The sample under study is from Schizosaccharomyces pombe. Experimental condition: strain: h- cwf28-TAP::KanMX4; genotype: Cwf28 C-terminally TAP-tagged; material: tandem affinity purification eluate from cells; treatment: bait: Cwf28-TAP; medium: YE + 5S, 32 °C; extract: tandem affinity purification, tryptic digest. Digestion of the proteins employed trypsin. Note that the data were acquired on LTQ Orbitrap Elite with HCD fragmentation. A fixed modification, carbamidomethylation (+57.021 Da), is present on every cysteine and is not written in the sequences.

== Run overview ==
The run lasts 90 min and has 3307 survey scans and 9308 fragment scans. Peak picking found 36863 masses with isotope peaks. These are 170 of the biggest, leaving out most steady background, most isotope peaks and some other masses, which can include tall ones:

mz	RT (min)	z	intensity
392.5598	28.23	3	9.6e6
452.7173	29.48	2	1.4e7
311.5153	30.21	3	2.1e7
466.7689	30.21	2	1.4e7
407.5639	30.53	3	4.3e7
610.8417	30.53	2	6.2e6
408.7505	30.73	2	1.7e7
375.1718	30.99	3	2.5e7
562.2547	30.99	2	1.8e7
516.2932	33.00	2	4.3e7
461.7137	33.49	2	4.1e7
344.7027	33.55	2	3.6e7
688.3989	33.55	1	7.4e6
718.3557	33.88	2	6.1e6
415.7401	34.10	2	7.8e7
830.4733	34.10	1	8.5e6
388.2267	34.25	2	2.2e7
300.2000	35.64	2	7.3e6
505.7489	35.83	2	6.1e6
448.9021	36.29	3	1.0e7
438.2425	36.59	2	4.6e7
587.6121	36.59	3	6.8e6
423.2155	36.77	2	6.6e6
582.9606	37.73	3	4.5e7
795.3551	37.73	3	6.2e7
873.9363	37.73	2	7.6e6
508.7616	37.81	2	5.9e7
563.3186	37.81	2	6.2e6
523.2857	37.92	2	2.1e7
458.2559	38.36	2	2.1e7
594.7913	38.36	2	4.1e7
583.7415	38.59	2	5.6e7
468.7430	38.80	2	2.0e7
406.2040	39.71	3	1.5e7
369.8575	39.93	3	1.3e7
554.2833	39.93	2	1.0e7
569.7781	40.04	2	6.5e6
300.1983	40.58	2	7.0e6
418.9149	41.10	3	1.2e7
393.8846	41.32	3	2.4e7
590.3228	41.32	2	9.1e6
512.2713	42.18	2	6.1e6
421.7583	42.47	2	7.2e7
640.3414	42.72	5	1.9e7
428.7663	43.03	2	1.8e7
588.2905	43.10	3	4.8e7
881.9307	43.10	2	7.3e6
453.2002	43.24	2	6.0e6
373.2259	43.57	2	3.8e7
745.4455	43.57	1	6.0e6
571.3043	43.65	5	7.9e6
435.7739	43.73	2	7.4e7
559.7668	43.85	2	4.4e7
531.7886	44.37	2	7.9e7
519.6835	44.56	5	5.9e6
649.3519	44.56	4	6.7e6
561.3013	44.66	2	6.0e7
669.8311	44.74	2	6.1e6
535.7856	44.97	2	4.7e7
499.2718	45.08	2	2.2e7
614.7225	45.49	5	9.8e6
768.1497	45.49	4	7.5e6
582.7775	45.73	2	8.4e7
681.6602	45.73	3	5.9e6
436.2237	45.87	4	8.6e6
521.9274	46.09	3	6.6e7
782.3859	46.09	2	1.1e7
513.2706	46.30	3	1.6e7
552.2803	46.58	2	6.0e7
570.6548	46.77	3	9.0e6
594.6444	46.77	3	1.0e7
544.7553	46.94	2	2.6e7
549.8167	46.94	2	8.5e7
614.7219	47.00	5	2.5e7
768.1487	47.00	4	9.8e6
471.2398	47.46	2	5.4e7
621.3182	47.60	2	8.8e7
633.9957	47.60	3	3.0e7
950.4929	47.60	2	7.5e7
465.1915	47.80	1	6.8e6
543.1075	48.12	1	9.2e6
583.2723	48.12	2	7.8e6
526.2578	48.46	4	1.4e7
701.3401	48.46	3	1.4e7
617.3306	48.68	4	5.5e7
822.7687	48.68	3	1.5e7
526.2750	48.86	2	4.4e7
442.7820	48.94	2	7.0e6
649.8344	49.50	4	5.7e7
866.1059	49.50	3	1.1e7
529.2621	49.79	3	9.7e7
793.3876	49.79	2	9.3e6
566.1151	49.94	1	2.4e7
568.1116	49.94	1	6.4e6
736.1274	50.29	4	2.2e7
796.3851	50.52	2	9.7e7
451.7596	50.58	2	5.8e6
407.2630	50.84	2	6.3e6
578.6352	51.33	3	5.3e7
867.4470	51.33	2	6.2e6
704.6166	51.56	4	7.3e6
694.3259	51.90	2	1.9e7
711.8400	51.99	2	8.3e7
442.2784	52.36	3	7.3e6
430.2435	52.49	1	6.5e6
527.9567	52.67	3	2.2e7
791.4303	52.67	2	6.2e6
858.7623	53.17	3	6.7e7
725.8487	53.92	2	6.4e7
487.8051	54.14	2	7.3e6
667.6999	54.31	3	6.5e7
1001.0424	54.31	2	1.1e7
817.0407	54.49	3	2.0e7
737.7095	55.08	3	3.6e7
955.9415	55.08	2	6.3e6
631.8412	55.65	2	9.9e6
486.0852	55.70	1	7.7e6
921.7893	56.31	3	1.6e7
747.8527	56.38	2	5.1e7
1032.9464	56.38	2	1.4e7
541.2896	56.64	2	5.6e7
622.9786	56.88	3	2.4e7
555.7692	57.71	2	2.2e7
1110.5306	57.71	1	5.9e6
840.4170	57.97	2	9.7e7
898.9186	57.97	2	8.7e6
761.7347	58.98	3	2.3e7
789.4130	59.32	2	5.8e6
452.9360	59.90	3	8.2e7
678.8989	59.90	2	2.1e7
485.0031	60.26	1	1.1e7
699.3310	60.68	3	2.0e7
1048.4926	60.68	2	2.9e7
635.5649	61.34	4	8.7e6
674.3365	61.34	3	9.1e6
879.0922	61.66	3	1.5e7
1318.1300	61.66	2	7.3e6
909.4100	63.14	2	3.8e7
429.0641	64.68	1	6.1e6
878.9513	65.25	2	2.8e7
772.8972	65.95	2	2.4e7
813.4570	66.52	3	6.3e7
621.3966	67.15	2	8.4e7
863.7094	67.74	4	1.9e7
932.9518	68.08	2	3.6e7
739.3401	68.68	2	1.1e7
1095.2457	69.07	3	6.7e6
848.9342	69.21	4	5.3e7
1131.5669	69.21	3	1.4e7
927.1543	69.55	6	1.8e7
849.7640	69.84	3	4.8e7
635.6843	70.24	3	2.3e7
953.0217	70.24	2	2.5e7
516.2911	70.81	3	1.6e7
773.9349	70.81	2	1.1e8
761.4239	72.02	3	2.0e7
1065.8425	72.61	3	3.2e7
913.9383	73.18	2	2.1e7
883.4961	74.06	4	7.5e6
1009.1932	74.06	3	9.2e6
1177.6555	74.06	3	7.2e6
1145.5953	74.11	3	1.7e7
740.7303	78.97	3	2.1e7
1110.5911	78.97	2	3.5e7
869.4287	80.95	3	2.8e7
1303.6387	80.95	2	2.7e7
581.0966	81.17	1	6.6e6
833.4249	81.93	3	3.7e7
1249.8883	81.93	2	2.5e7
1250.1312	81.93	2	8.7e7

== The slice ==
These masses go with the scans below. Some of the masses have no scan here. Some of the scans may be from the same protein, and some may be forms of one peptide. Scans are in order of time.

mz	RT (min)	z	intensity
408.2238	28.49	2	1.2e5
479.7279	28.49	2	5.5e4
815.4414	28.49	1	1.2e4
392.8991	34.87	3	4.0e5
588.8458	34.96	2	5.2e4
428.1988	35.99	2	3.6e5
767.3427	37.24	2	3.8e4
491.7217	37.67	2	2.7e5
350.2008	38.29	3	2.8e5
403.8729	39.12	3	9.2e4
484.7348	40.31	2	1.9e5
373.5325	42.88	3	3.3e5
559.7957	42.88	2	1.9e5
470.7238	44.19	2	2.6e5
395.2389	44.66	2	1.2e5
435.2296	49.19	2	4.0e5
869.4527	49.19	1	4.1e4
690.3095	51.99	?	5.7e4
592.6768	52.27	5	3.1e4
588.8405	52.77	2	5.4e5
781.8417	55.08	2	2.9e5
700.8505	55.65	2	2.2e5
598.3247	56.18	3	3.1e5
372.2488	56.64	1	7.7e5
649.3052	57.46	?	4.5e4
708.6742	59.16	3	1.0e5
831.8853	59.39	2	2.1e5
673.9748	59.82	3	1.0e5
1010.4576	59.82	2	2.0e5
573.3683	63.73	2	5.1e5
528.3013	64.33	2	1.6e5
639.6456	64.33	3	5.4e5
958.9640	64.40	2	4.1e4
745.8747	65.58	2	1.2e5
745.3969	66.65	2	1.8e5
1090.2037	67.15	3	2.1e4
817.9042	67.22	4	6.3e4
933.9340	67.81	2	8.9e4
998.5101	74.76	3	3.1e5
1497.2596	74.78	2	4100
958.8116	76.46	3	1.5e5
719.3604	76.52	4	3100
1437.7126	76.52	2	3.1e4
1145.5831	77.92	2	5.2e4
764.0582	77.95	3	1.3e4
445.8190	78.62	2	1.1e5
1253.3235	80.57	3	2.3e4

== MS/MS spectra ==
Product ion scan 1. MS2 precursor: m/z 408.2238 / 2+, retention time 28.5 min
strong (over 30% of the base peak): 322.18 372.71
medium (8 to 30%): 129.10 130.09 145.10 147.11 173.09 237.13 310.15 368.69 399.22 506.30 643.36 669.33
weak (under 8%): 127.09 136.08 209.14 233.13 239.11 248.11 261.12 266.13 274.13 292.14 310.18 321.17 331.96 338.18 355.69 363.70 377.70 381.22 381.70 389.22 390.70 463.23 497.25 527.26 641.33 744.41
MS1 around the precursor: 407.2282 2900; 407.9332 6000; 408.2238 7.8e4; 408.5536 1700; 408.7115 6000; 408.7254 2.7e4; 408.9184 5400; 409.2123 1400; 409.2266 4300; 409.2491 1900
Ions assigned: 147.11 y1; 310.18 y2; 506.30 y4; 643.36 y5; 322.18 y5^2+; 744.41 y6; 372.71 y6^2+; 173.09 b2; 310.15 b3; 669.33 b6; 129.10 y1-H2O; 130.09 y1-NH3; 389.22 y3-H2O; 363.70 y6-H2O^2+; 292.14 b3-H2O; 145.10 a2; 399.22 p-H2O^2+; 209.14 int(HV-CO); 233.13 int(PY-CO); 237.13 int(HV); 239.11 int(TH); 261.12 int(PY); 338.18 int(THV); 497.25 int(HVPY); 136.08 imm. Y
Peptide: ATHVPYK
Assignment confidence: 98%
From: Pre-mRNA-splicing factor cwf3 (cwf3, Q9P7R9)

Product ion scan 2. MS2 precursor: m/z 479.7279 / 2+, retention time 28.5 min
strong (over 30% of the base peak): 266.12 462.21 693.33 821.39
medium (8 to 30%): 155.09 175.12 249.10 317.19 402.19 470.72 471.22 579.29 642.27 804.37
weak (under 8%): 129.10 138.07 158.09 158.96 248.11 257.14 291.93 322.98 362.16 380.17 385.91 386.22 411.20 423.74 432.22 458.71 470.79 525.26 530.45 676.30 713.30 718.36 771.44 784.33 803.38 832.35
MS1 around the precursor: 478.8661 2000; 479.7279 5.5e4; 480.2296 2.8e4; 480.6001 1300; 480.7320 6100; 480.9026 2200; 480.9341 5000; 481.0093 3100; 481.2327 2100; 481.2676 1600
Ions assigned: 175.12 y1; 317.19 y3; 432.22 y4; 579.29 y5; 693.33 y6; 821.39 y7; 411.20 y7^2+; 266.12 b2; 380.17 b3; 642.27 b5; 713.30 b6; 784.33 b7; 158.09 y1-NH3; 676.30 y6-NH3; 803.38 y7-H2O; 804.37 y7-NH3; 402.19 y7-H2O^2+; 248.11 b2-H2O; 249.10 b2-NH3; 362.16 b3-H2O; 470.72 p-H2O^2+; 471.22 p-NH3^2+
Peptide: HQNFDAAR
Assignment confidence: 99%
From: Pre-mRNA-splicing factor cwf3 (cwf3, Q9P7R9)

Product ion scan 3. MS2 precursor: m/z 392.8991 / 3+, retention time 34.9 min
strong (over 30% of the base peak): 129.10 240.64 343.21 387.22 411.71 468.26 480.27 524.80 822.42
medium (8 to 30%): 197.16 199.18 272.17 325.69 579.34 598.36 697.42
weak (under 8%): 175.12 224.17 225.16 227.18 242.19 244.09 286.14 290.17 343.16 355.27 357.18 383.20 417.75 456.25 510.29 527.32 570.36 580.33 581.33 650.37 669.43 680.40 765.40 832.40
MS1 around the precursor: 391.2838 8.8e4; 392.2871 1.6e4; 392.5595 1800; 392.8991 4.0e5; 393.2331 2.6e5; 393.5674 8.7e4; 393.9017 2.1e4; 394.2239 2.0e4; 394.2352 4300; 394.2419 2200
Ions assigned: 175.12 y1; 272.17 y2; 343.21 y3; 480.27 y4; 240.64 y4^2+; 579.34 y5; 290.17 y5^2+; 650.37 y6; 325.69 y6^2+; 765.40 y7; 383.20 y7^2+; 822.42 y8; 411.71 y8^2+; 468.26 y9^2+; 524.80 y10^2+; 242.19 b2; 355.27 b3; 527.32 b5; 598.36 b6; 697.42 b7; 417.75 b8^2+; 224.17 b2-H2O; 225.16 b2-NH3; 510.29 b5-NH3; 581.33 b6-NH3; 680.40 b7-NH3; 570.36 a6; 387.22 p-NH3^3+; 199.18 int(LI-CO); 227.18 int(LI); 244.09 int(GDA); 286.14 int(IGD); 343.16 int(GDAV); 357.18 int(IGDA)
Peptide: KLIGDAVHAPR
Assignment confidence: 99%
From: Pre-mRNA-splicing factor cwf3 (cwf3, Q9P7R9)

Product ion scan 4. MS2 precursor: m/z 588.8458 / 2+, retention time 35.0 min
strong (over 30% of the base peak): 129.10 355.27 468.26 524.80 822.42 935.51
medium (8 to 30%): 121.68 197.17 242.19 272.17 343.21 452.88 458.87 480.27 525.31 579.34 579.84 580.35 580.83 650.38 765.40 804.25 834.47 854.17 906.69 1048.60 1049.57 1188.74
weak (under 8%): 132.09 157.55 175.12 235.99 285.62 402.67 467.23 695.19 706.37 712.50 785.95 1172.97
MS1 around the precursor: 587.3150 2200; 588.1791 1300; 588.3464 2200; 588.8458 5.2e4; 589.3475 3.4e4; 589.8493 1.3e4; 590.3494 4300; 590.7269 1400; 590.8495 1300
The same neutral mass as scan 3, in a different charge state and at about the same time. The peaks in common include that scan's y3, y4, y5, y6, y7, y8, y9^2+ and y10^2+.
Ions assigned: 175.12 y1; 272.17 y2; 343.21 y3; 480.27 y4; 579.34 y5; 650.38 y6; 765.40 y7; 822.42 y8; 935.51 y9; 468.26 y9^2+; 1048.60 y10; 524.80 y10^2+; 242.19 b2; 355.27 b3; 834.47 b8; 580.35 b6-H2O; 579.84 p-H2O^2+
Peptide: KLIGDAVHAPR
Assignment confidence: 99%
From: Pre-mRNA-splicing factor cwf3 (cwf3, Q9P7R9)

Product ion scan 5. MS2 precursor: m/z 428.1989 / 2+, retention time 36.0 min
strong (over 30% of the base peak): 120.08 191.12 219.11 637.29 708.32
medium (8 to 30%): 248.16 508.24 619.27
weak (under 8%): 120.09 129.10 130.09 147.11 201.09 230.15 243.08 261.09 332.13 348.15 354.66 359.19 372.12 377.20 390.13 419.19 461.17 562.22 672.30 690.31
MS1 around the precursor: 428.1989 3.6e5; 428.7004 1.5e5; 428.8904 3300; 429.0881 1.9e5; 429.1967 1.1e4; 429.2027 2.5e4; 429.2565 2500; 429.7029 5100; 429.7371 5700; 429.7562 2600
Ions assigned: 147.11 y1; 248.16 y2; 377.20 y3; 508.24 y4; 637.29 y5; 708.32 y6; 354.66 y6^2+; 219.11 b2; 348.15 b3; 129.10 y1-H2O; 130.09 y1-NH3; 230.15 y2-H2O; 359.19 y3-H2O; 619.27 y5-H2O; 690.31 y6-H2O; 191.12 a2; 419.19 p-H2O^2+; 201.09 int(AE); 243.08 int(EM-H2O); 261.09 int(EM); 332.13 int(AEM); 372.12 int(EME-H2O); 390.13 int(EME); 461.17 int(AEME); 120.08 imm. F
Peptide: FAEMETK
Assignment confidence: 99%
From: Pre-mRNA-splicing factor cwf3 (cwf3, Q9P7R9)

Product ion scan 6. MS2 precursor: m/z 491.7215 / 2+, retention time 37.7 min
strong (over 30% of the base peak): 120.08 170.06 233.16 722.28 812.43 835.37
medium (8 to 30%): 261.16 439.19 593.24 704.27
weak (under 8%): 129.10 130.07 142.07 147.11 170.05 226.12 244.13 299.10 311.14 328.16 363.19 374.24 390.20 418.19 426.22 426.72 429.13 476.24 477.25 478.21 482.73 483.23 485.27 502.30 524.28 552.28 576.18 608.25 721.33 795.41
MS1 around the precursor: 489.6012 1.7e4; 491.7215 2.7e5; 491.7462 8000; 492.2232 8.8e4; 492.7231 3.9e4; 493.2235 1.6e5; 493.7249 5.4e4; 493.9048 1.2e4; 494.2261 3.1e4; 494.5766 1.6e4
Ions assigned: 147.11 y1; 363.19 y3; 478.21 y4; 593.24 y5; 722.28 y6; 835.37 y7; 418.19 y7^2+; 261.16 b2; 390.20 b3; 129.10 y1-H2O; 704.27 y6-H2O; 233.16 a2; 120.08 imm. F
Peptide: FLEDDSEK
Assignment confidence: 99%
From: Pre-mRNA-splicing factor cwf3 (cwf3, Q9P7R9) (or a close relative)

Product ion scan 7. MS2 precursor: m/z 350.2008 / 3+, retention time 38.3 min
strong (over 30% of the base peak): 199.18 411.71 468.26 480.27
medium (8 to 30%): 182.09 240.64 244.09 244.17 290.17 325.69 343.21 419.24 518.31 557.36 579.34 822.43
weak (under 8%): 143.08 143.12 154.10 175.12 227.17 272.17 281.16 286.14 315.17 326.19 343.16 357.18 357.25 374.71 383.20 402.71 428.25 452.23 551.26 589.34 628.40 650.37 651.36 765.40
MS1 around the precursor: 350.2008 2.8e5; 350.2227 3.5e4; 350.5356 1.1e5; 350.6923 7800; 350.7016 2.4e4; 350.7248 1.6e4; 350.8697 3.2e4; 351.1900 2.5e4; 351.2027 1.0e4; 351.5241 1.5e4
Against scan 3, the neutral mass is about 128.09 Da lighter. Shared peaks include scan 3's y5^2+, y6, y6^2+, y7, y7^2+, y8, y8^2+ and y9^2+. Shifted by that mass: that scan's b3 to 227.17 (b2 here).
Ions assigned: 175.12 y1; 272.17 y2; 343.21 y3; 480.27 y4; 240.64 y4^2+; 579.34 y5; 290.17 y5^2+; 650.37 y6; 325.69 y6^2+; 765.40 y7; 383.20 y7^2+; 822.43 y8; 411.71 y8^2+; 468.26 y9^2+; 227.17 b2; 326.19 y3-NH3; 402.71 y8-H2O^2+; 199.18 a2; 244.09 int(GDA); 286.14 int(IGD); 343.16 int(GDAV); 357.18 int(IGDA)
Peptide: LIGDAVHAPR
Assignment confidence: 99%
From: Pre-mRNA-splicing factor cwf3 (cwf3, Q9P7R9)

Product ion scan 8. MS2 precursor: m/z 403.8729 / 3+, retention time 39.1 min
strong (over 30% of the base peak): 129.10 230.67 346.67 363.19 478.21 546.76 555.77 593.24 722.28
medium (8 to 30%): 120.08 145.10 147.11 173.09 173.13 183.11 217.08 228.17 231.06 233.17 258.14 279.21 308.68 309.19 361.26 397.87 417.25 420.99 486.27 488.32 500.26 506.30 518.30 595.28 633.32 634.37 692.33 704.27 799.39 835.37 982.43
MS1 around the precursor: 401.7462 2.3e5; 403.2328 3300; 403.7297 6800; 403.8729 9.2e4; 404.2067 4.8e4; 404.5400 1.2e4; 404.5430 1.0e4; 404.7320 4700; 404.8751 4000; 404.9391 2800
Compared with scan 6, the neutral mass is about 227.17 Da heavier. Shared peaks include scan 6's y1, y3, y4, y5, y6 and y7. Shifted by that mass: scan 6's b2 to 488.32 (b4 here).
Ions assigned: 147.11 y1; 363.19 y3; 478.21 y4; 593.24 y5; 722.28 y6; 835.37 y7; 982.43 y8; 555.77 y9^2+; 228.17 b2; 488.32 b4; 309.19 b5^2+; 129.10 y1-H2O; 258.14 y2-H2O; 173.09 y3-H2O^2+; 704.27 y6-H2O; 546.76 y9-H2O^2+; 217.08 int(SE); 231.06 int(DD); 518.30 int(KFLE); 120.08 imm. F
Peptide: VKFLEDDSEK
Assignment confidence: 99%
From: Pre-mRNA-splicing factor cwf3 (cwf3, Q9P7R9)

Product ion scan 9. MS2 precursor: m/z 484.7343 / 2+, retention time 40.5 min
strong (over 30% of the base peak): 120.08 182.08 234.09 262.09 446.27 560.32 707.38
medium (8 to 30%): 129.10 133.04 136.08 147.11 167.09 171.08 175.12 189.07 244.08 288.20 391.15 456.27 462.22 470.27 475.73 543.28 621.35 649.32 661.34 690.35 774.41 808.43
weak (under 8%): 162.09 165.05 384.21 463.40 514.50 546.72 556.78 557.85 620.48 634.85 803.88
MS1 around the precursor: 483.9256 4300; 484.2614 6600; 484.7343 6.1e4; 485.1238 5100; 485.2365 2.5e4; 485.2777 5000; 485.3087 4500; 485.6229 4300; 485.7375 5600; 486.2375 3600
Ions assigned: 175.12 y1; 288.20 y2; 446.27 y4; 560.32 y5; 707.38 y6; 808.43 y7; 262.09 b2; 543.28 y5-NH3; 690.35 y6-NH3; 244.08 b2-H2O; 391.15 b3-H2O; 133.04 a1; 234.09 a2; 475.73 p-H2O^2+; 120.08 imm. F
Peptide: CTFNSALR
Assignment confidence: 99%
From: Pre-mRNA-splicing factor cwf3 (cwf3, Q9P7R9)

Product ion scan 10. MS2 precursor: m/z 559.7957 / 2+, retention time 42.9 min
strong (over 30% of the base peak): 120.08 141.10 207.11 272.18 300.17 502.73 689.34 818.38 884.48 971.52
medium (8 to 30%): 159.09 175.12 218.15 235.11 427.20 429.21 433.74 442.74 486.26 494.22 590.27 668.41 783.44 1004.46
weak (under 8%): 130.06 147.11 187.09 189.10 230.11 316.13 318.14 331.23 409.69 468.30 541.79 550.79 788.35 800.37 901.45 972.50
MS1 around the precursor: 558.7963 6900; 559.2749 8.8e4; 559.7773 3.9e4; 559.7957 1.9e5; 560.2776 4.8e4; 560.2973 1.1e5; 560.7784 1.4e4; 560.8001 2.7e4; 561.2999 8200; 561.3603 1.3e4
Ions assigned: 147.11 y1; 218.15 y2; 331.23 y3; 468.30 y4; 668.41 y6; 783.44 y7; 884.48 y8; 442.74 y8^2+; 971.52 y9; 486.26 y9^2+; 235.11 b2; 901.45 b8; 433.74 y8-H2O^2+; 318.14 b3-H2O; 207.11 a2; 550.79 p-H2O^2+; 120.08 imm. F
Peptide: FSTDSLHIAK
Assignment confidence: 99%
From: Pre-mRNA-splicing factor cwf3 (cwf3, Q9P7R9)

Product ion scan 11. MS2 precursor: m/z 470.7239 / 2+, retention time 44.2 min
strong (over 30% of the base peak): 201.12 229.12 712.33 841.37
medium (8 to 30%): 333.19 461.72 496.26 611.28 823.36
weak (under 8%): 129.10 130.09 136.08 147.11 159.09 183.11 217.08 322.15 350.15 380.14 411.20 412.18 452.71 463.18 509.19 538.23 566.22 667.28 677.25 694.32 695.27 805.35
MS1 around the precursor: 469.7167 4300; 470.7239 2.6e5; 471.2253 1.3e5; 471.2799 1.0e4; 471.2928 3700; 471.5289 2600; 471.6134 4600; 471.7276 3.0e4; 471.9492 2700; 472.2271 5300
Ions assigned: 147.11 y1; 333.19 y2; 496.26 y3; 611.28 y4; 712.33 y5; 841.37 y6; 229.12 b2; 129.10 y1-H2O; 130.09 y1-NH3; 694.32 y5-H2O; 823.36 y6-H2O; 412.18 y6-H2O^2+; 201.12 a2; 461.72 p-H2O^2+; 217.08 int(TD); 322.15 int(YW-CO); 350.15 int(YW); 380.14 int(TDY); 509.19 int(ETDY); 566.22 int(TDYW); 136.08 imm. Y; 159.09 imm. W
Peptide: VETDYWK
Assignment confidence: 99%
From: Pre-mRNA-splicing factor cwf3 (cwf3, Q9P7R9)

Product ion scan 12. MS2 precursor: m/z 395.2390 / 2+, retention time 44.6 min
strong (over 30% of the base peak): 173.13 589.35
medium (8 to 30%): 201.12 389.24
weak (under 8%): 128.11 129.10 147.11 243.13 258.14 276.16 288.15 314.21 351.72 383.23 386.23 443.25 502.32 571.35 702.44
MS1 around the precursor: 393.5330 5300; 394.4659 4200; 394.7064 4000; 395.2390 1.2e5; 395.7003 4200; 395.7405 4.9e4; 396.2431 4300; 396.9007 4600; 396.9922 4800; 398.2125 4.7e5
Ions assigned: 147.11 y1; 276.16 y2; 389.24 y3; 502.32 y4; 589.35 y5; 702.44 y6; 351.72 y6^2+; 201.12 b2; 288.15 b3; 129.10 y1-H2O; 258.14 y2-H2O; 571.35 y5-H2O; 383.23 b4-H2O; 173.13 a2; 386.23 p-H2O^2+; 243.13 int(LE); 314.21 int(ISI); 443.25 int(SILE)
Peptide: SISILEK
Assignment confidence: 99%
From: Pre-mRNA-splicing factor cwf3 (cwf3, Q9P7R9) (or a close relative)

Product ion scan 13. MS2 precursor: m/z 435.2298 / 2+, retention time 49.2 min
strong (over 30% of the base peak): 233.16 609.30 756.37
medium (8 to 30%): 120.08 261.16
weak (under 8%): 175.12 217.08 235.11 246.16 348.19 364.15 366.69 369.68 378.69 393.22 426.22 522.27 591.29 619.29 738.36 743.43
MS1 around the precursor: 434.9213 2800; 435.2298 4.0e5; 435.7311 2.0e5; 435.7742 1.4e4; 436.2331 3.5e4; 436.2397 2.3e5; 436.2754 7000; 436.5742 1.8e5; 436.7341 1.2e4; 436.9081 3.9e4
Ions assigned: 175.12 y1; 246.16 y2; 393.22 y3; 522.27 y4; 609.30 y5; 756.37 y6; 378.69 y6^2+; 261.16 b2; 348.19 b3; 591.29 y5-H2O; 738.36 y6-H2O; 369.68 y6-H2O^2+; 233.16 a2; 426.22 p-H2O^2+; 217.08 int(SE); 235.11 int(FS); 364.15 int(FSE); 120.08 imm. F
Peptide: LFSEFAR
Assignment confidence: 99%
From: Pre-mRNA-splicing factor cwf3 (cwf3, Q9P7R9)

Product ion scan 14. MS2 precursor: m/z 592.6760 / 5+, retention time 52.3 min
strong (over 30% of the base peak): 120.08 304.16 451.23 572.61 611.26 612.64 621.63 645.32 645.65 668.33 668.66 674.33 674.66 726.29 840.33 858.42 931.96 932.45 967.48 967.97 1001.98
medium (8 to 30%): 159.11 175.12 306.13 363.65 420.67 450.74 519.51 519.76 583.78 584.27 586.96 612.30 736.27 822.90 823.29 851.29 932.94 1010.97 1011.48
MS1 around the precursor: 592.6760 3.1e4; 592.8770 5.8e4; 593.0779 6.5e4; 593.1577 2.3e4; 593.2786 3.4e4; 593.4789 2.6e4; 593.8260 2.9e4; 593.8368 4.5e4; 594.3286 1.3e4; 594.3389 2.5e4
Ions assigned: 175.12 y1; 304.16 y2; 451.23 y3; 611.26 y4; 306.13 y4^2+; 726.29 y5; 363.65 y5^2+; 840.33 y6; 420.67 y6^2+; 450.74 b8^2+; 822.90 b14^2+; 858.42 b15^2+; 572.61 b15^3+; 931.96 b16^2+; 621.63 b16^3+; 967.48 b17^2+; 645.32 b17^3+; 1010.97 b18^2+; 674.33 b18^3+; 823.29 y6-NH3; 1001.98 b18-H2O^2+; 120.08 imm. F; 645.65 b17^3+ iso1; 967.97 b17^2+ iso1
Peptide: VAHVEHLNPYFHAEAFASVNDCFER
Assignment confidence: 99%
From: Pre-mRNA-splicing factor cwf3 (cwf3, Q9P7R9)

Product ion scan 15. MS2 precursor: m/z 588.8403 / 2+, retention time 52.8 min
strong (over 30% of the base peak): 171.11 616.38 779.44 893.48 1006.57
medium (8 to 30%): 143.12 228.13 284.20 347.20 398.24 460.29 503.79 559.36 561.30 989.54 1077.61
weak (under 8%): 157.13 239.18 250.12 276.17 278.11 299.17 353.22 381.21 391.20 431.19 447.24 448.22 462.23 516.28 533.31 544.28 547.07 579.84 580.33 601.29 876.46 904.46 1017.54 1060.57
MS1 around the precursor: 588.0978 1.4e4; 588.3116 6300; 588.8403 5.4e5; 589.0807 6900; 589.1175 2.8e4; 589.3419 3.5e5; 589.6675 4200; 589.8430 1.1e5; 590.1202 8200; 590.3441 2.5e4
Ions assigned: 276.17 y2; 347.20 y3; 460.29 y4; 559.36 y5; 616.38 y6; 779.44 y7; 893.48 y8; 447.24 y8^2+; 1006.57 y9; 503.79 y9^2+; 1077.61 y10; 171.11 b2; 284.20 b3; 398.24 b4; 561.30 b5; 876.46 y8-NH3; 989.54 y9-NH3; 1060.57 y10-NH3; 381.21 b4-NH3; 544.28 b5-NH3; 601.29 b6-NH3; 143.12 a2; 533.31 a5; 579.84 p-H2O^2+; 580.33 p-NH3^2+; 228.13 int(LN); 250.12 int(NY-CO); 278.11 int(NY); 299.17 int(ALN); 391.20 int(LNY); 448.22 int(LNYG)
Peptide: VALNYGVLATR
Assignment confidence: 99%
From: Pre-mRNA-splicing factor cwf3 (cwf3, Q9P7R9)

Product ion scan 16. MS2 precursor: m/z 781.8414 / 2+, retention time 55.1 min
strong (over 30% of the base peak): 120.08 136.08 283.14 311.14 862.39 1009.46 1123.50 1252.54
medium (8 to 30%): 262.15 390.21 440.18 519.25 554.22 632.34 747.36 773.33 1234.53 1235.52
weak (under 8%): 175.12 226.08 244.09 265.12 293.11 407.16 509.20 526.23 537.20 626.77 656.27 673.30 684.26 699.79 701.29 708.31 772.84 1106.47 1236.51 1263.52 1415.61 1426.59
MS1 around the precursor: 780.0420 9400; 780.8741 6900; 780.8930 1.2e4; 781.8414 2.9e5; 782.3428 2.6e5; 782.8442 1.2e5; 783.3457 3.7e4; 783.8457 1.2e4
Ions assigned: 175.12 y1; 262.15 y2; 390.21 y3; 519.25 y4; 632.34 y5; 747.36 y6; 862.39 y7; 1009.46 y8; 1123.50 y9; 1252.54 y10; 626.77 y10^2+; 1415.61 y11; 708.31 y11^2+; 311.14 b2; 440.18 b3; 554.22 b4; 701.29 b5; 1106.47 y9-NH3; 1234.53 y10-H2O; 1235.52 y10-NH3; 699.79 y11-NH3^2+; 537.20 b4-NH3; 684.26 b5-NH3; 283.14 a2; 526.23 a4; 673.30 a5; 772.84 p-H2O^2+; 773.33 p-NH3^2+; 226.08 int(EN-H2O); 244.09 int(EN); 265.12 int(YE-CO); 293.11 int(YE); 407.16 int(YEN); 120.08 imm. F; 136.08 imm. Y
Peptide: FYENFDDLEQSR
Assignment confidence: 99%
From: Pre-mRNA-splicing factor cwf3 (cwf3, Q9P7R9)

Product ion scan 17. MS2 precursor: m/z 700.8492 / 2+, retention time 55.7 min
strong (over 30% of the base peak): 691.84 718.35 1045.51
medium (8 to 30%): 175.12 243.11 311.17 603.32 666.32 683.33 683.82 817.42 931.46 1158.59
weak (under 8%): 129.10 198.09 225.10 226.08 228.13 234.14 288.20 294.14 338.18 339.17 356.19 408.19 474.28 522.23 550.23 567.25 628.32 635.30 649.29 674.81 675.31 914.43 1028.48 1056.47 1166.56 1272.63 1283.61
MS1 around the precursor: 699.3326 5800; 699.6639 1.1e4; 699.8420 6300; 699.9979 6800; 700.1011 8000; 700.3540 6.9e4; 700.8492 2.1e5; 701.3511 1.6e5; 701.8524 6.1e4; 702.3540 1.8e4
Ions assigned: 175.12 y1; 288.20 y2; 474.28 y3; 603.32 y4; 718.35 y5; 817.42 y6; 931.46 y7; 1045.51 y8; 1158.59 y9; 1272.63 y10; 243.11 b2; 356.19 b3; 914.43 y7-NH3; 1028.48 y8-NH3; 225.10 b2-H2O; 226.08 b2-NH3; 338.18 b3-H2O; 339.17 b3-NH3; 567.25 b5-NH3; 666.32 b6-NH3; 691.84 p-H2O^2+; 228.13 int(NI)
Peptide: QNINNVDEWLR
Assignment confidence: 99%
From: Pre-mRNA-splicing factor cwf3 (cwf3, Q9P7R9)

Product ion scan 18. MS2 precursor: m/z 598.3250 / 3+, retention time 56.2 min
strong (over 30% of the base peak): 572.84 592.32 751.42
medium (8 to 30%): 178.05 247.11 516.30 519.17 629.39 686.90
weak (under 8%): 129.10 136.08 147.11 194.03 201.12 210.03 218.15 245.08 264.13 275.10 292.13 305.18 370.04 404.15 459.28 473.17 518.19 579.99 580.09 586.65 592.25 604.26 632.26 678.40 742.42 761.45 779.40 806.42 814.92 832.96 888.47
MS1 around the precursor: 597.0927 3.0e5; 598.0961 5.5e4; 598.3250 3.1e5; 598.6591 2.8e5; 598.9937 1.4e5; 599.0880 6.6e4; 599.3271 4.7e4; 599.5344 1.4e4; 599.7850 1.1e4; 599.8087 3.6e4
Ions assigned: 147.11 y1; 218.15 y2; 305.18 y3; 761.45 y7; 459.28 y8^2+; 516.30 y9^2+; 572.84 y10^2+; 629.39 y11^2+; 686.90 y12^2+; 751.42 y13^2+; 832.96 y14^2+; 292.13 b2; 129.10 y1-H2O; 201.12 y2-NH3; 742.42 y13-H2O^2+; 275.10 b2-NH3; 404.15 b3-NH3; 518.19 b4-H2O; 519.17 b4-NH3; 632.26 b5-NH3; 779.40 b13-H2O^2+; 814.92 b14-H2O^2+; 264.13 a2; 592.32 p-H2O^3+; 245.08 int(ED); 136.08 imm. Y
Peptide: QYEDILNRPVFLSAK
Assignment confidence: 99%
From: Pre-mRNA-splicing factor cwf3 (cwf3, Q9P7R9)

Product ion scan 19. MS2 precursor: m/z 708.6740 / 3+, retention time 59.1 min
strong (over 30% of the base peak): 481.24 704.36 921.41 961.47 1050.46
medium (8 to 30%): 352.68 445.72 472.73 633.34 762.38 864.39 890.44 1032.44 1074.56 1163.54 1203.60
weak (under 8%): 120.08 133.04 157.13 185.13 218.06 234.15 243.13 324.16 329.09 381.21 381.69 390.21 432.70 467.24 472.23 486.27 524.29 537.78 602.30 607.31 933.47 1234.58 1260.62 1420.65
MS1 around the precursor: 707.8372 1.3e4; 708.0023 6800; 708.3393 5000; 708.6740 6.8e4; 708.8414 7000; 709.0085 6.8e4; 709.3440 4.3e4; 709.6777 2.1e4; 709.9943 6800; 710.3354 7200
Ions assigned: 234.15 y2; 381.21 y3; 607.31 y5; 704.36 y6; 352.68 y6^2+; 864.39 y7; 432.70 y7^2+; 921.41 y8; 1050.46 y9; 1163.54 y10; 1234.58 y11; 486.27 b4; 633.34 b5; 762.38 b6; 381.69 b6^2+; 890.44 b7; 445.72 b7^2+; 961.47 b8; 481.24 b8^2+; 1074.56 b9; 537.78 b9^2+; 1203.60 b10; 602.30 b10^2+; 1260.62 b11; 1420.65 b12; 1032.44 y9-H2O; 472.23 b8-H2O^2+; 472.73 b8-NH3^2+; 933.47 a8; 157.13 int(AL-CO); 185.13 int(AL); 218.06 int(GC); 243.13 int(LE); 324.16 int(PPE); 390.21 int(LFE); 120.08 imm. F; 133.04 imm. C(cam)
Peptide: TRDLFEQALEGCPPEFSK
Assignment confidence: 99%
From: Pre-mRNA-splicing factor cwf3 (cwf3, Q9P7R9)

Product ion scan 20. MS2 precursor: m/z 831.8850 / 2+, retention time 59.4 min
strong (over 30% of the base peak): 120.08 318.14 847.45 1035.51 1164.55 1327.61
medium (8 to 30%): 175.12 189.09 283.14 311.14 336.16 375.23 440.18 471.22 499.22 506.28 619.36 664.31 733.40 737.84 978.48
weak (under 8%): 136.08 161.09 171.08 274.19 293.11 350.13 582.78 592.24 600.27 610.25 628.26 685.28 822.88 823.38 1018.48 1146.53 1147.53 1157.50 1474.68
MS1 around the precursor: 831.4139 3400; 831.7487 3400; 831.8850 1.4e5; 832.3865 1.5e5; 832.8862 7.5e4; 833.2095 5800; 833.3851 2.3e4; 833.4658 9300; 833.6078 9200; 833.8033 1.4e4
Ions assigned: 175.12 y1; 274.19 y2; 375.23 y3; 506.28 y4; 619.36 y5; 733.40 y6; 847.45 y7; 978.48 y8; 1035.51 y9; 1164.55 y10; 582.78 y10^2+; 1327.61 y11; 664.31 y11^2+; 1474.68 y12; 737.84 y12^2+; 189.09 b2; 336.16 b3; 499.22 b4; 628.26 b5; 685.28 b6; 1157.50 b10; 1018.48 y9-NH3; 1146.53 y10-H2O; 1147.53 y10-NH3; 171.08 b2-H2O; 318.14 b3-H2O; 610.25 b5-H2O; 161.09 a2; 471.22 a4; 600.27 a5; 822.88 p-H2O^2+; 823.38 p-NH3^2+; 283.14 int(FY-CO); 293.11 int(YE); 311.14 int(FY); 350.13 int(YEG); 440.18 int(FYE); 120.08 imm. F; 136.08 imm. Y
Peptide: STFYEGMNNIMTVR
Assignment confidence: 99%
From: Pre-mRNA-splicing factor cwf3 (cwf3, Q9P7R9)

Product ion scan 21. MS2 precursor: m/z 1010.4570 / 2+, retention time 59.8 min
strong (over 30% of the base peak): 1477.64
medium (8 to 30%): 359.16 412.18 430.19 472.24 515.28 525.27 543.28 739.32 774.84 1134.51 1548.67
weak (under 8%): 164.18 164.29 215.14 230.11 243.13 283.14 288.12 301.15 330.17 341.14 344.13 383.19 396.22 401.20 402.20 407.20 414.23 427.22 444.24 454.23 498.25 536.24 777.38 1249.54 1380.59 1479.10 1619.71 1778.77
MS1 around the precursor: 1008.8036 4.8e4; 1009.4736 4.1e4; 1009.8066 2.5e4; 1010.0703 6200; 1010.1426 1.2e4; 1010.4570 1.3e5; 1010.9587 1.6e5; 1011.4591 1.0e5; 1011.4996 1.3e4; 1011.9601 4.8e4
Ions assigned: 407.20 y3; 536.24 y4; 777.38 y6; 1134.51 y9; 1249.54 y10; 1380.59 y11; 1477.64 y12; 739.32 y12^2+; 1548.67 y13; 774.84 y13^2+; 1619.71 y14; 243.13 b2; 330.17 b3; 401.20 b4; 472.24 b5; 543.28 b6; 383.19 b4-H2O; 454.23 b5-H2O; 525.27 b6-H2O; 215.14 a2; 444.24 a5; 515.28 a6; 230.11 int(SAA); 288.12 int(ESA); 301.15 int(SAAA); 344.13 int(PMD); 359.16 int(ESAA)
Peptide: IESAAAPMDPMEQLEMEK
Assignment confidence: 99%
From: Pre-mRNA-splicing factor cwf3 (cwf3, Q9P7R9)

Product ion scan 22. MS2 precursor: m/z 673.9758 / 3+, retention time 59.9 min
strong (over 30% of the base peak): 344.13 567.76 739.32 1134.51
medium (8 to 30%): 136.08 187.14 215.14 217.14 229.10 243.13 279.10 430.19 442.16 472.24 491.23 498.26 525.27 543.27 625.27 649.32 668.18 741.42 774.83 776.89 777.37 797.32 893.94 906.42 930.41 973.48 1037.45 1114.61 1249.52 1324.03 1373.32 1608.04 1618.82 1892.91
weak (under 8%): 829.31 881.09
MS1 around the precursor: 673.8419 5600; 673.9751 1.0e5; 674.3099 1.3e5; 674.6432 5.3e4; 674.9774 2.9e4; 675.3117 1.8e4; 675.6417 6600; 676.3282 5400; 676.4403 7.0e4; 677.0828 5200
The same neutral mass as scan 21, in a different charge state and at about the same time. Shared peaks include scan 21's b2, b5, b6, y6, y9, y12^2+ and y13^2+.
Ions assigned: 649.32 y5; 777.37 y6; 906.42 y7; 1037.45 y8; 1134.51 y9; 567.76 y9^2+; 1249.52 y10; 625.27 y10^2+; 739.32 y12^2+; 774.83 y13^2+; 243.13 b2; 472.24 b5; 543.27 b6; 525.27 b6-H2O; 215.14 a2; 344.13 int(PMD)
Peptide: IESAAAPMDPMEQLEMEK
Assignment confidence: 99%
From: Pre-mRNA-splicing factor cwf3 (cwf3, Q9P7R9)

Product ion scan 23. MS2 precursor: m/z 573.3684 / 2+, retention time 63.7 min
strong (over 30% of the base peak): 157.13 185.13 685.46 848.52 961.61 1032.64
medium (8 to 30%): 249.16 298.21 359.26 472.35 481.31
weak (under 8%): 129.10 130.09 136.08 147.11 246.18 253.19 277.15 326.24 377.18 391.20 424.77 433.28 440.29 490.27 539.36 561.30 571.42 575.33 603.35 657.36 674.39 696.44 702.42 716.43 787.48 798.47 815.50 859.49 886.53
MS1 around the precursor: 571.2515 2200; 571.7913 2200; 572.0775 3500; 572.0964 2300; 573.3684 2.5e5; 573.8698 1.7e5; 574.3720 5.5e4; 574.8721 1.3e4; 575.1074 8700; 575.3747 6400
Ions assigned: 147.11 y1; 246.18 y2; 359.26 y3; 472.35 y4; 571.42 y5; 685.46 y6; 848.52 y7; 424.77 y7^2+; 961.61 y8; 481.31 y8^2+; 1032.64 y9; 185.13 b2; 298.21 b3; 674.39 b6; 787.48 b7; 129.10 y1-H2O; 130.09 y1-NH3; 657.36 b6-NH3; 157.13 a2; 249.16 int(IY-CO); 277.15 int(IY); 326.24 int(VLL); 377.18 int(YNV); 391.20 int(IYN); 440.29 int(NVLL); 490.27 int(IYNV); 136.08 imm. Y
Peptide: LAIYNVLLVK
Assignment confidence: 99%
From: Pre-mRNA-splicing factor cwf3 (cwf3, Q9P7R9)

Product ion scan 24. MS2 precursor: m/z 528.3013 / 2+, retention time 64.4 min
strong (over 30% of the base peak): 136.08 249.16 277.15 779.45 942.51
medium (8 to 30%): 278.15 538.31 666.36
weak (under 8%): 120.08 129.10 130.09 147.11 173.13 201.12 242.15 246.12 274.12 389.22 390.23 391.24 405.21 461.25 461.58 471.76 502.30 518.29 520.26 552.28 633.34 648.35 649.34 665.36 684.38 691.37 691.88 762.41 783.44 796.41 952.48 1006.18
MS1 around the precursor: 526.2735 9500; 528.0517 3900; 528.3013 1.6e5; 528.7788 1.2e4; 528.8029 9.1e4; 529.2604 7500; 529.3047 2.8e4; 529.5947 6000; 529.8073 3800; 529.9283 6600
Ions assigned: 147.11 y1; 278.15 y2; 391.24 y3; 538.31 y4; 666.36 y5; 779.45 y6; 390.23 y6^2+; 942.51 y7; 471.76 y7^2+; 277.15 b2; 518.29 b4; 665.36 b5; 129.10 y1-H2O; 130.09 y1-NH3; 649.34 y5-NH3; 762.41 y6-NH3; 249.16 a2; 242.15 int(LQ); 389.22 int(LQF); 405.21 int(YLQ); 502.30 int(LQFL); 552.28 int(YLQF); 120.08 imm. F; 136.08 imm. Y
Peptide: LYLQFLMK
Assignment confidence: 99%
From: Pre-mRNA-splicing factor cwf3 (cwf3, Q9P7R9)

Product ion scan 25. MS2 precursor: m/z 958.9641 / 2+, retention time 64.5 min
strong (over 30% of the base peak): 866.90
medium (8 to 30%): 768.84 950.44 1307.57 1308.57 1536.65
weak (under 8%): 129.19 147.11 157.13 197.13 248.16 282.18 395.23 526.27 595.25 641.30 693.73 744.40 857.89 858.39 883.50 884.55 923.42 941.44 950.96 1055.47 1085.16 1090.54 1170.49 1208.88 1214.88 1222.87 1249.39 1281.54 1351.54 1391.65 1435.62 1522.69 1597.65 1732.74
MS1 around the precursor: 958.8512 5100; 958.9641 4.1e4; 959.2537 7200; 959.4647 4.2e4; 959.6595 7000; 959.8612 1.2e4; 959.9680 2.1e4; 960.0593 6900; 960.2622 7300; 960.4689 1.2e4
Ions assigned: 147.11 y1; 248.16 y2; 395.23 y3; 526.27 y4; 641.30 y5; 1055.47 y8; 1170.49 y9; 1307.57 y10; 1435.62 y11; 1536.65 y12; 768.84 y12^2+; 866.90 y14^2+; 282.18 b3; 1090.54 b10; 1391.65 b12; 1522.69 b13; 923.42 y7-NH3; 857.89 y14-H2O^2+; 858.39 y14-NH3^2+; 157.13 a2; 950.44 p-NH3^2+; 1308.57 y10 iso1
Peptide: ALPVTQHDDIWDMFTK
Assignment confidence: 99%
From: Pre-mRNA-splicing factor cwf3 (cwf3, Q9P7R9)

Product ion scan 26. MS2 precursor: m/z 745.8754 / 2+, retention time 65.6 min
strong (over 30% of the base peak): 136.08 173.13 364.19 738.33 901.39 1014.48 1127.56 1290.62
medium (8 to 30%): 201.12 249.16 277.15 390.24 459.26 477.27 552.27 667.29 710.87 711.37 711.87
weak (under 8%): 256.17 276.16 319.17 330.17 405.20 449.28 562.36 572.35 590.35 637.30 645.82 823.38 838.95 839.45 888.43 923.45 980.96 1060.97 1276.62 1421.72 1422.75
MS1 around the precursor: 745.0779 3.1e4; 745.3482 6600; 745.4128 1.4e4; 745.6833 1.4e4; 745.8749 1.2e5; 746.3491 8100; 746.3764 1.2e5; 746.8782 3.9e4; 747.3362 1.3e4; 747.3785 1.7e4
Ions assigned: 276.16 y2; 405.20 y3; 552.27 y4; 667.29 y5; 738.33 y6; 901.39 y7; 1014.48 y8; 1127.56 y9; 1290.62 y10; 645.82 y10^2+; 201.12 b2; 364.19 b3; 477.27 b4; 637.30 y10-NH3^2+; 459.26 b4-H2O; 572.35 b5-H2O; 173.13 a2; 449.28 a4; 249.16 int(IY-CO); 277.15 int(IY); 390.24 int(IYL); 136.08 imm. Y
Peptide: SIYLLYADFEEK
Assignment confidence: 99%
From: Pre-mRNA-splicing factor cwf3 (cwf3, Q9P7R9)

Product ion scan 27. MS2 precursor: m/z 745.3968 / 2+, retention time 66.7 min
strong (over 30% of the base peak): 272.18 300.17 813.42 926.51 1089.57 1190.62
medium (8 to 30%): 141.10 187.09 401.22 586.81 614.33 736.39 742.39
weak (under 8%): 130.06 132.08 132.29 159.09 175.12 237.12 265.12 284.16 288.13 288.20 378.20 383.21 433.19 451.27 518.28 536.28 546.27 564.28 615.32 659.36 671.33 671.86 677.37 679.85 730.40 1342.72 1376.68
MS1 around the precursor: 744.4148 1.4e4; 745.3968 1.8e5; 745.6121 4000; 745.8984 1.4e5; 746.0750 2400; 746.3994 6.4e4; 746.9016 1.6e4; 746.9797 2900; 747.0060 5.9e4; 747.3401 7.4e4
Ions assigned: 175.12 y1; 288.20 y2; 451.27 y3; 614.33 y4; 742.39 y5; 813.42 y6; 926.51 y7; 1089.57 y8; 1190.62 y9; 300.17 b2; 401.22 b3; 564.28 b4; 677.37 b5; 586.81 y9-H2O^2+; 679.85 y10-H2O^2+; 383.21 b3-H2O; 546.27 b4-H2O; 659.36 b5-H2O; 730.40 b6-H2O; 272.18 a2; 736.39 p-H2O^2+; 237.12 int(TY-CO); 265.12 int(TY); 288.13 int(WT); 378.20 int(TYL); 159.09 imm. W
Peptide: LWTYLAQYYIR
Assignment confidence: 99%
From: Pre-mRNA-splicing factor cwf3 (cwf3, Q9P7R9)

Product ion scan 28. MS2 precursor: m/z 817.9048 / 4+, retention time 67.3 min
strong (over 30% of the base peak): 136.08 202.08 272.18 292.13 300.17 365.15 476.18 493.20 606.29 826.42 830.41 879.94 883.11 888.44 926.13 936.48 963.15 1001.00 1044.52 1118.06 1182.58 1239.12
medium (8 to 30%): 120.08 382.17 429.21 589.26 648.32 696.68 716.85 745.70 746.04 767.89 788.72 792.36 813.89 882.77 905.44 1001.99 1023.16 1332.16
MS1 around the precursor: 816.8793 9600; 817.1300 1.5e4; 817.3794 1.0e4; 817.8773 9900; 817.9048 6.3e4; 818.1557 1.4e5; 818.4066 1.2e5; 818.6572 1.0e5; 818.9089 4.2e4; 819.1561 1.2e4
Ions assigned: 648.32 y11^2+; 716.85 y12^2+; 830.41 y14^2+; 879.94 y15^2+; 936.48 y16^2+; 1001.00 y17^2+; 1044.52 y18^2+; 696.68 y18^3+; 1118.06 y19^2+; 745.70 y19^3+; 1182.58 y20^2+; 788.72 y20^3+; 1239.12 y21^2+; 826.42 y21^3+; 1332.16 y22^2+; 888.44 y22^3+; 926.13 y23^3+; 1023.16 y25^3+; 202.08 b2; 365.15 b3; 493.20 b4; 606.29 b5; 792.36 b6; 905.44 b7; 476.18 b4-NH3; 589.26 b5-NH3; 272.18 int(IW-CO); 292.13 int(YQ); 300.17 int(IW); 429.21 int(WLE); 120.08 imm. F; 136.08 imm. Y
Peptide: SNYQIWLEFSELVVQHPDHTQNIDVEK
Assignment confidence: 99%
From: Pre-mRNA-splicing factor cwf3 (cwf3, Q9P7R9)

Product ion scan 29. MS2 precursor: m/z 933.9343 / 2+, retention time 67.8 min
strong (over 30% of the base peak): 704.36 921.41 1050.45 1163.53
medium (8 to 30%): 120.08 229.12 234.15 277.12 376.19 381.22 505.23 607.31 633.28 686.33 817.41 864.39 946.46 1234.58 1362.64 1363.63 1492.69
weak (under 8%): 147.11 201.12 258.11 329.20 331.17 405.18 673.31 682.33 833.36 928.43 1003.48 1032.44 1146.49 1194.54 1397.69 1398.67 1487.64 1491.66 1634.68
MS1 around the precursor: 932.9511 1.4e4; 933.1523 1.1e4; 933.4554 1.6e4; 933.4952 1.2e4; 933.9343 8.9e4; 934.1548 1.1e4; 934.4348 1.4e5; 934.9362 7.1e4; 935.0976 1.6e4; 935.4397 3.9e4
Relative to scan 19, this peptide measures about 257.15 Da lighter. Shared peaks include scan 19's y3, y5, y6, y7, y8, y9, y10 and y11. Moved by the same mass: scan 19's b4 to 229.12 (b2 here), b5 to 376.19 (b3 here), b6 to 505.23 (b4 here), b7 to 633.28 (b5 here), b9 to 817.41 (b7 here).
Ions assigned: 147.11 y1; 234.15 y2; 381.22 y3; 607.31 y5; 704.36 y6; 864.39 y7; 921.41 y8; 1050.45 y9; 1163.53 y10; 1234.58 y11; 1362.64 y12; 1491.66 y13; 229.12 b2; 376.19 b3; 505.23 b4; 633.28 b5; 817.41 b7; 946.46 b8; 1003.48 b9; 1032.44 y9-H2O; 673.31 y12-NH3^2+; 686.33 b6-H2O; 928.43 b8-H2O; 1146.49 b10-NH3; 201.12 a2; 258.11 int(EQ); 277.12 int(FE); 405.18 int(FEQ); 120.08 imm. F; 1363.63 y12 iso1
Peptide: DLFEQALEGCPPEFSK
Assignment confidence: 99%
From: Pre-mRNA-splicing factor cwf3 (cwf3, Q9P7R9)

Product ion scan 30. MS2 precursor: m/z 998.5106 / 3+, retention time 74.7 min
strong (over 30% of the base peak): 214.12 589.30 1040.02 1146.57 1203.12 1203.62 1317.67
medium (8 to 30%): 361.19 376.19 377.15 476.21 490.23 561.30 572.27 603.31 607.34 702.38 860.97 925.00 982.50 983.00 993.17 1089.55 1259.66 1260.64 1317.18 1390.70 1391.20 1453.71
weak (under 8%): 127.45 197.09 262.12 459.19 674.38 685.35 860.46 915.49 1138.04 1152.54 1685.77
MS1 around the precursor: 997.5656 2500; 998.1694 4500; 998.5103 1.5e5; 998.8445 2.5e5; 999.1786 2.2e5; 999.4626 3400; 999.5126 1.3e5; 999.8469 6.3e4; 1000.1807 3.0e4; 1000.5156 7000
Ions assigned: 607.34 y5; 925.00 y15^2+; 982.50 y16^2+; 1040.02 y17^2+; 1089.55 y18^2+; 1146.57 y19^2+; 1203.12 y20^2+; 1259.66 y21^2+; 1317.18 y22^2+; 1390.70 y23^2+; 214.12 b2; 361.19 b3; 476.21 b4; 589.30 b5; 702.38 b6; 915.49 b8; 197.09 b2-NH3; 459.19 b4-NH3; 572.27 b5-NH3; 685.35 b6-NH3; 561.30 a5; 674.38 a6; 262.12 int(NF); 376.19 int(FDL); 377.15 int(NFD); 490.23 int(NFDL); 983.00 y16^2+ iso1; 1203.62 y20^2+ iso1; 1391.20 y23^2+ iso1
Peptide: VNFDLINVDDEPFELELLRDPYSLK
Assignment confidence: 90%
From: Pre-mRNA-splicing factor cwf3 (cwf3, Q9P7R9)

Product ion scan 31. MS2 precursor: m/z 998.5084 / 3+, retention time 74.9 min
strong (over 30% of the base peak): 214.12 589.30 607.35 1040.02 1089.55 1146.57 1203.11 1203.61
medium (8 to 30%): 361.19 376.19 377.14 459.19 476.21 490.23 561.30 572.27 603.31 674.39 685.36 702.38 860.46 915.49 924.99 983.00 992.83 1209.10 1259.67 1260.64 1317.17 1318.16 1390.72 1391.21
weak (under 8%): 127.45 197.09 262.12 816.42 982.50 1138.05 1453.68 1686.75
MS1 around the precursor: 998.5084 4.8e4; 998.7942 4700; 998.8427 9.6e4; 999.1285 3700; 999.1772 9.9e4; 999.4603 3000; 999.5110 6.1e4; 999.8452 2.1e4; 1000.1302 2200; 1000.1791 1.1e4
Same precursor as scan 30 and at about the same time. Recurring here: that scan's y15^2+, y16^2+, y17^2+, y18^2+, y19^2+, y20^2+, y21^2+ and y22^2+.
Ions assigned: 607.35 y5; 860.46 y14^2+; 924.99 y15^2+; 982.50 y16^2+; 1040.02 y17^2+; 1089.55 y18^2+; 1146.57 y19^2+; 1203.11 y20^2+; 1259.67 y21^2+; 1317.17 y22^2+; 214.12 b2; 361.19 b3; 476.21 b4; 589.30 b5; 702.38 b6; 816.42 b7; 915.49 b8; 1138.05 y19-NH3^2+; 197.09 b2-NH3; 459.19 b4-NH3; 572.27 b5-NH3; 685.36 b6-NH3; 561.30 a5; 674.39 a6; 992.83 p-NH3^3+; 262.12 int(NF); 376.19 int(FDL); 377.14 int(NFD); 490.23 int(NFDL); 1203.61 y20^2+ iso1
Peptide: VNFDLINVDDEPFELELLRDPYSLK
Assignment confidence: 90%
From: Pre-mRNA-splicing factor cwf3 (cwf3, Q9P7R9)

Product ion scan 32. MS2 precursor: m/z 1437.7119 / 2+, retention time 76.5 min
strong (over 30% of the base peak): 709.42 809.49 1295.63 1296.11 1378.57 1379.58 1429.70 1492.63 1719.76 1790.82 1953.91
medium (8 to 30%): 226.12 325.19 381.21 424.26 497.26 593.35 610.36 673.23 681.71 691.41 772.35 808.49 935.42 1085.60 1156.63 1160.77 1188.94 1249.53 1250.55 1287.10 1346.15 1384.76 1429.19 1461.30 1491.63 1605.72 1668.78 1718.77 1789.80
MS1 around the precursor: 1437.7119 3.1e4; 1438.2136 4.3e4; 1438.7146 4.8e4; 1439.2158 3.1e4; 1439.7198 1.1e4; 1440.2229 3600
Ions assigned: 381.21 y3; 772.35 y6; 935.42 y7; 1249.53 y10; 1378.57 y11; 1718.77 y14; 1789.80 y15; 610.36 b6; 709.42 b7; 808.49 b8; 1085.60 b10; 1156.63 b11; 691.41 b7-H2O; 1429.19 p-NH3^2+; 424.26 int(PQVV); 1379.58 y11 iso1; 1719.76 y14 iso1
Peptide: IATPQVVVNYANLLEENAYFEDSFK
Assignment confidence: 90%
From: Pre-mRNA-splicing factor cwf3 (cwf3, Q9P7R9)

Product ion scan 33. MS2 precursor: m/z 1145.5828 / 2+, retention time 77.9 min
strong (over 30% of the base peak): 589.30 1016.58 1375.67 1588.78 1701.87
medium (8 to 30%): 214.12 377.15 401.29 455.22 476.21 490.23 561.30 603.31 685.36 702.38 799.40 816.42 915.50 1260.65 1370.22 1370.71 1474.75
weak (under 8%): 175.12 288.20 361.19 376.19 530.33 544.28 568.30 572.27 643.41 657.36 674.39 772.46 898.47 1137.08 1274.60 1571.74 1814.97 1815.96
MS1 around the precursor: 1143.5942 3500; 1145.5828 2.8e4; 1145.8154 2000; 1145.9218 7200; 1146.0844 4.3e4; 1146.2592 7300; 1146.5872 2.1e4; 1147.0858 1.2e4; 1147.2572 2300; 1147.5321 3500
Relative to scan 31, this peptide measures about 703.35 Da lighter. Shared peaks include that scan's b2, b3, b4, b5, b6, b7 and b8.
Ions assigned: 175.12 y1; 288.20 y2; 401.29 y3; 530.33 y4; 643.41 y5; 772.46 y6; 1016.58 y8; 1260.65 y10; 1375.67 y11; 1474.75 y12; 1588.78 y13; 1701.87 y14; 1814.97 y15; 214.12 b2; 361.19 b3; 476.21 b4; 589.30 b5; 702.38 b6; 816.42 b7; 915.50 b8; 1274.60 b11; 572.27 b5-NH3; 685.36 b6-NH3; 799.40 b7-NH3; 898.47 b8-NH3; 561.30 a5; 674.39 a6; 376.19 int(FDL); 377.15 int(NFD); 490.23 int(NFDL); 1815.96 y15 iso1
Peptide: VNFDLINVDDEPFELELLR
Assignment confidence: 99%
From: Pre-mRNA-splicing factor cwf3 (cwf3, Q9P7R9)

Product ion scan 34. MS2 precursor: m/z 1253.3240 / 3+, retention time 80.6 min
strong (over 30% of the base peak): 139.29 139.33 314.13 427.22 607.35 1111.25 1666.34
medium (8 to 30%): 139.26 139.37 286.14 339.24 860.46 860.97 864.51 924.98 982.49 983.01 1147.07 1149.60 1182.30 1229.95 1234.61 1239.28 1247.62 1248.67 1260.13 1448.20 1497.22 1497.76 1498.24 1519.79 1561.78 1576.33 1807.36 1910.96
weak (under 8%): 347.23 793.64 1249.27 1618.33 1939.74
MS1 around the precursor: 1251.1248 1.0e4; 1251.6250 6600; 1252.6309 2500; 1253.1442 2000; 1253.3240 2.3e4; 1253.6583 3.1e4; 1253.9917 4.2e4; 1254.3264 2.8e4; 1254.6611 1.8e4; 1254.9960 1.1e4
Relative to scan 30, this peptide measures about 764.44 Da heavier. Recurring here: that scan's y5, y15^2+ and y16^2+.
Ions assigned: 347.23 y3; 607.35 y5; 860.46 y14^2+; 924.98 y15^2+; 982.49 y16^2+; 1497.22 y25^2+; 1666.34 y28^2+; 314.13 b3; 427.22 b4; 864.51 b8; 1576.33 b27^2+; 286.14 a3; 1247.62 p-NH3^3+; 339.24 int(PLK); 860.97 y14^2+ iso1
Peptide: (+42.01)-GDVIPLKVNFDLINVDDEPFELELLRDPYSLK
Assignment confidence: 90%
From: Pre-mRNA-splicing factor cwf3 (cwf3, Q9P7R9)

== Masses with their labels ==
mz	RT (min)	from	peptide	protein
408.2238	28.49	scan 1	ATHVPYK	cwf3
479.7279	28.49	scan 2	HQNFDAAR	cwf3
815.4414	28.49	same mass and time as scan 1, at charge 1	ATHVPYK	cwf3
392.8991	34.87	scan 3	KLIGDAVHAPR	cwf3
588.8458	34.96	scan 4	KLIGDAVHAPR	cwf3
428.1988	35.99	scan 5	FAEMETK	cwf3
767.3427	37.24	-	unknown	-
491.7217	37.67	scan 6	FLEDDSEK	cwf3 (or a close relative)
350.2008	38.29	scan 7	LIGDAVHAPR	cwf3
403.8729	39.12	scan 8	VKFLEDDSEK	cwf3
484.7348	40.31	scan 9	CTFNSALR	cwf3
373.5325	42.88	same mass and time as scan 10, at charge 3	FSTDSLHIAK	cwf3
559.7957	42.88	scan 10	FSTDSLHIAK	cwf3
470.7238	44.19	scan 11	VETDYWK	cwf3
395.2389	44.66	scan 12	SISILEK	cwf3 (or a close relative)
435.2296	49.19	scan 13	LFSEFAR	cwf3
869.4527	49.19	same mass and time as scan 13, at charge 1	LFSEFAR	cwf3
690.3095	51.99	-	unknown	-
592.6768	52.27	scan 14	VAHVEHLNPYFHAEAFASVNDCFER	cwf3
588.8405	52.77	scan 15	VALNYGVLATR	cwf3
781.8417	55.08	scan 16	FYENFDDLEQSR	cwf3
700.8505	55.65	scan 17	QNINNVDEWLR	cwf3
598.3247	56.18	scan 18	QYEDILNRPVFLSAK	cwf3
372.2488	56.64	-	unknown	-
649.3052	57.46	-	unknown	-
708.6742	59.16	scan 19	TRDLFEQALEGCPPEFSK	cwf3
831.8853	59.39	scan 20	STFYEGMNNIMTVR	cwf3
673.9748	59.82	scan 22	IESAAAPMDPMEQLEMEK	cwf3
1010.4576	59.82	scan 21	IESAAAPMDPMEQLEMEK	cwf3
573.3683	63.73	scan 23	LAIYNVLLVK	cwf3
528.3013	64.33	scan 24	LYLQFLMK	cwf3
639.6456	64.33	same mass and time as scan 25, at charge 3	ALPVTQHDDIWDMFTK	cwf3
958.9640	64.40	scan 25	ALPVTQHDDIWDMFTK	cwf3
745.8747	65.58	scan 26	SIYLLYADFEEK	cwf3
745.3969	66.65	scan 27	LWTYLAQYYIR	cwf3
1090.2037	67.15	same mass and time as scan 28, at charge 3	SNYQIWLEFSELVVQHPDHTQNIDVEK	cwf3
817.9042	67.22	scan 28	SNYQIWLEFSELVVQHPDHTQNIDVEK	cwf3
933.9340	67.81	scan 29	DLFEQALEGCPPEFSK	cwf3
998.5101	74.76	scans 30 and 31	VNFDLINVDDEPFELELLRDPYSLK	cwf3
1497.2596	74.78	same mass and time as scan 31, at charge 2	VNFDLINVDDEPFELELLRDPYSLK	cwf3
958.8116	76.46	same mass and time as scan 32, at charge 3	IATPQVVVNYANLLEENAYFEDSFK	cwf3
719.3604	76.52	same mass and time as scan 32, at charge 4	IATPQVVVNYANLLEENAYFEDSFK	cwf3
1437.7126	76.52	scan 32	IATPQVVVNYANLLEENAYFEDSFK	cwf3
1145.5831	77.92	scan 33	VNFDLINVDDEPFELELLR	cwf3
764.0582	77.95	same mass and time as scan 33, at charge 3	VNFDLINVDDEPFELELLR	cwf3
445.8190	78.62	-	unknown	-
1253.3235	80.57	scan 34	(+42.01)-GDVIPLKVNFDLINVDDEPFELELLRDPYSLK	cwf3

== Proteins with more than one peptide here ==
- Scans 1, 2, 3, 4, 5, 6, 7, 8, 9, 10, 11, 12, 13, 14, 15, 16, 17, 18, 19, 20, 21, 22, 23, 24, 25, 26, 27, 28, 29, 30, 31, 32, 33 and 34: 31 peptides of Pre-mRNA-splicing factor cwf3 (cwf3, Q9P7R9). These scans cover residues 2-33, 76-100, 114-121, 130-153, 197-211, 214-240, 256-266, 275-288, 347-357, 359-368, 392-410, 416-422, 441-459, 511-535, 572-601, 608-614, 625-645, 667-673, 695-701, 731-740 and 745-762 of its 790 residues. 2 of the peptides could also come from a close relative.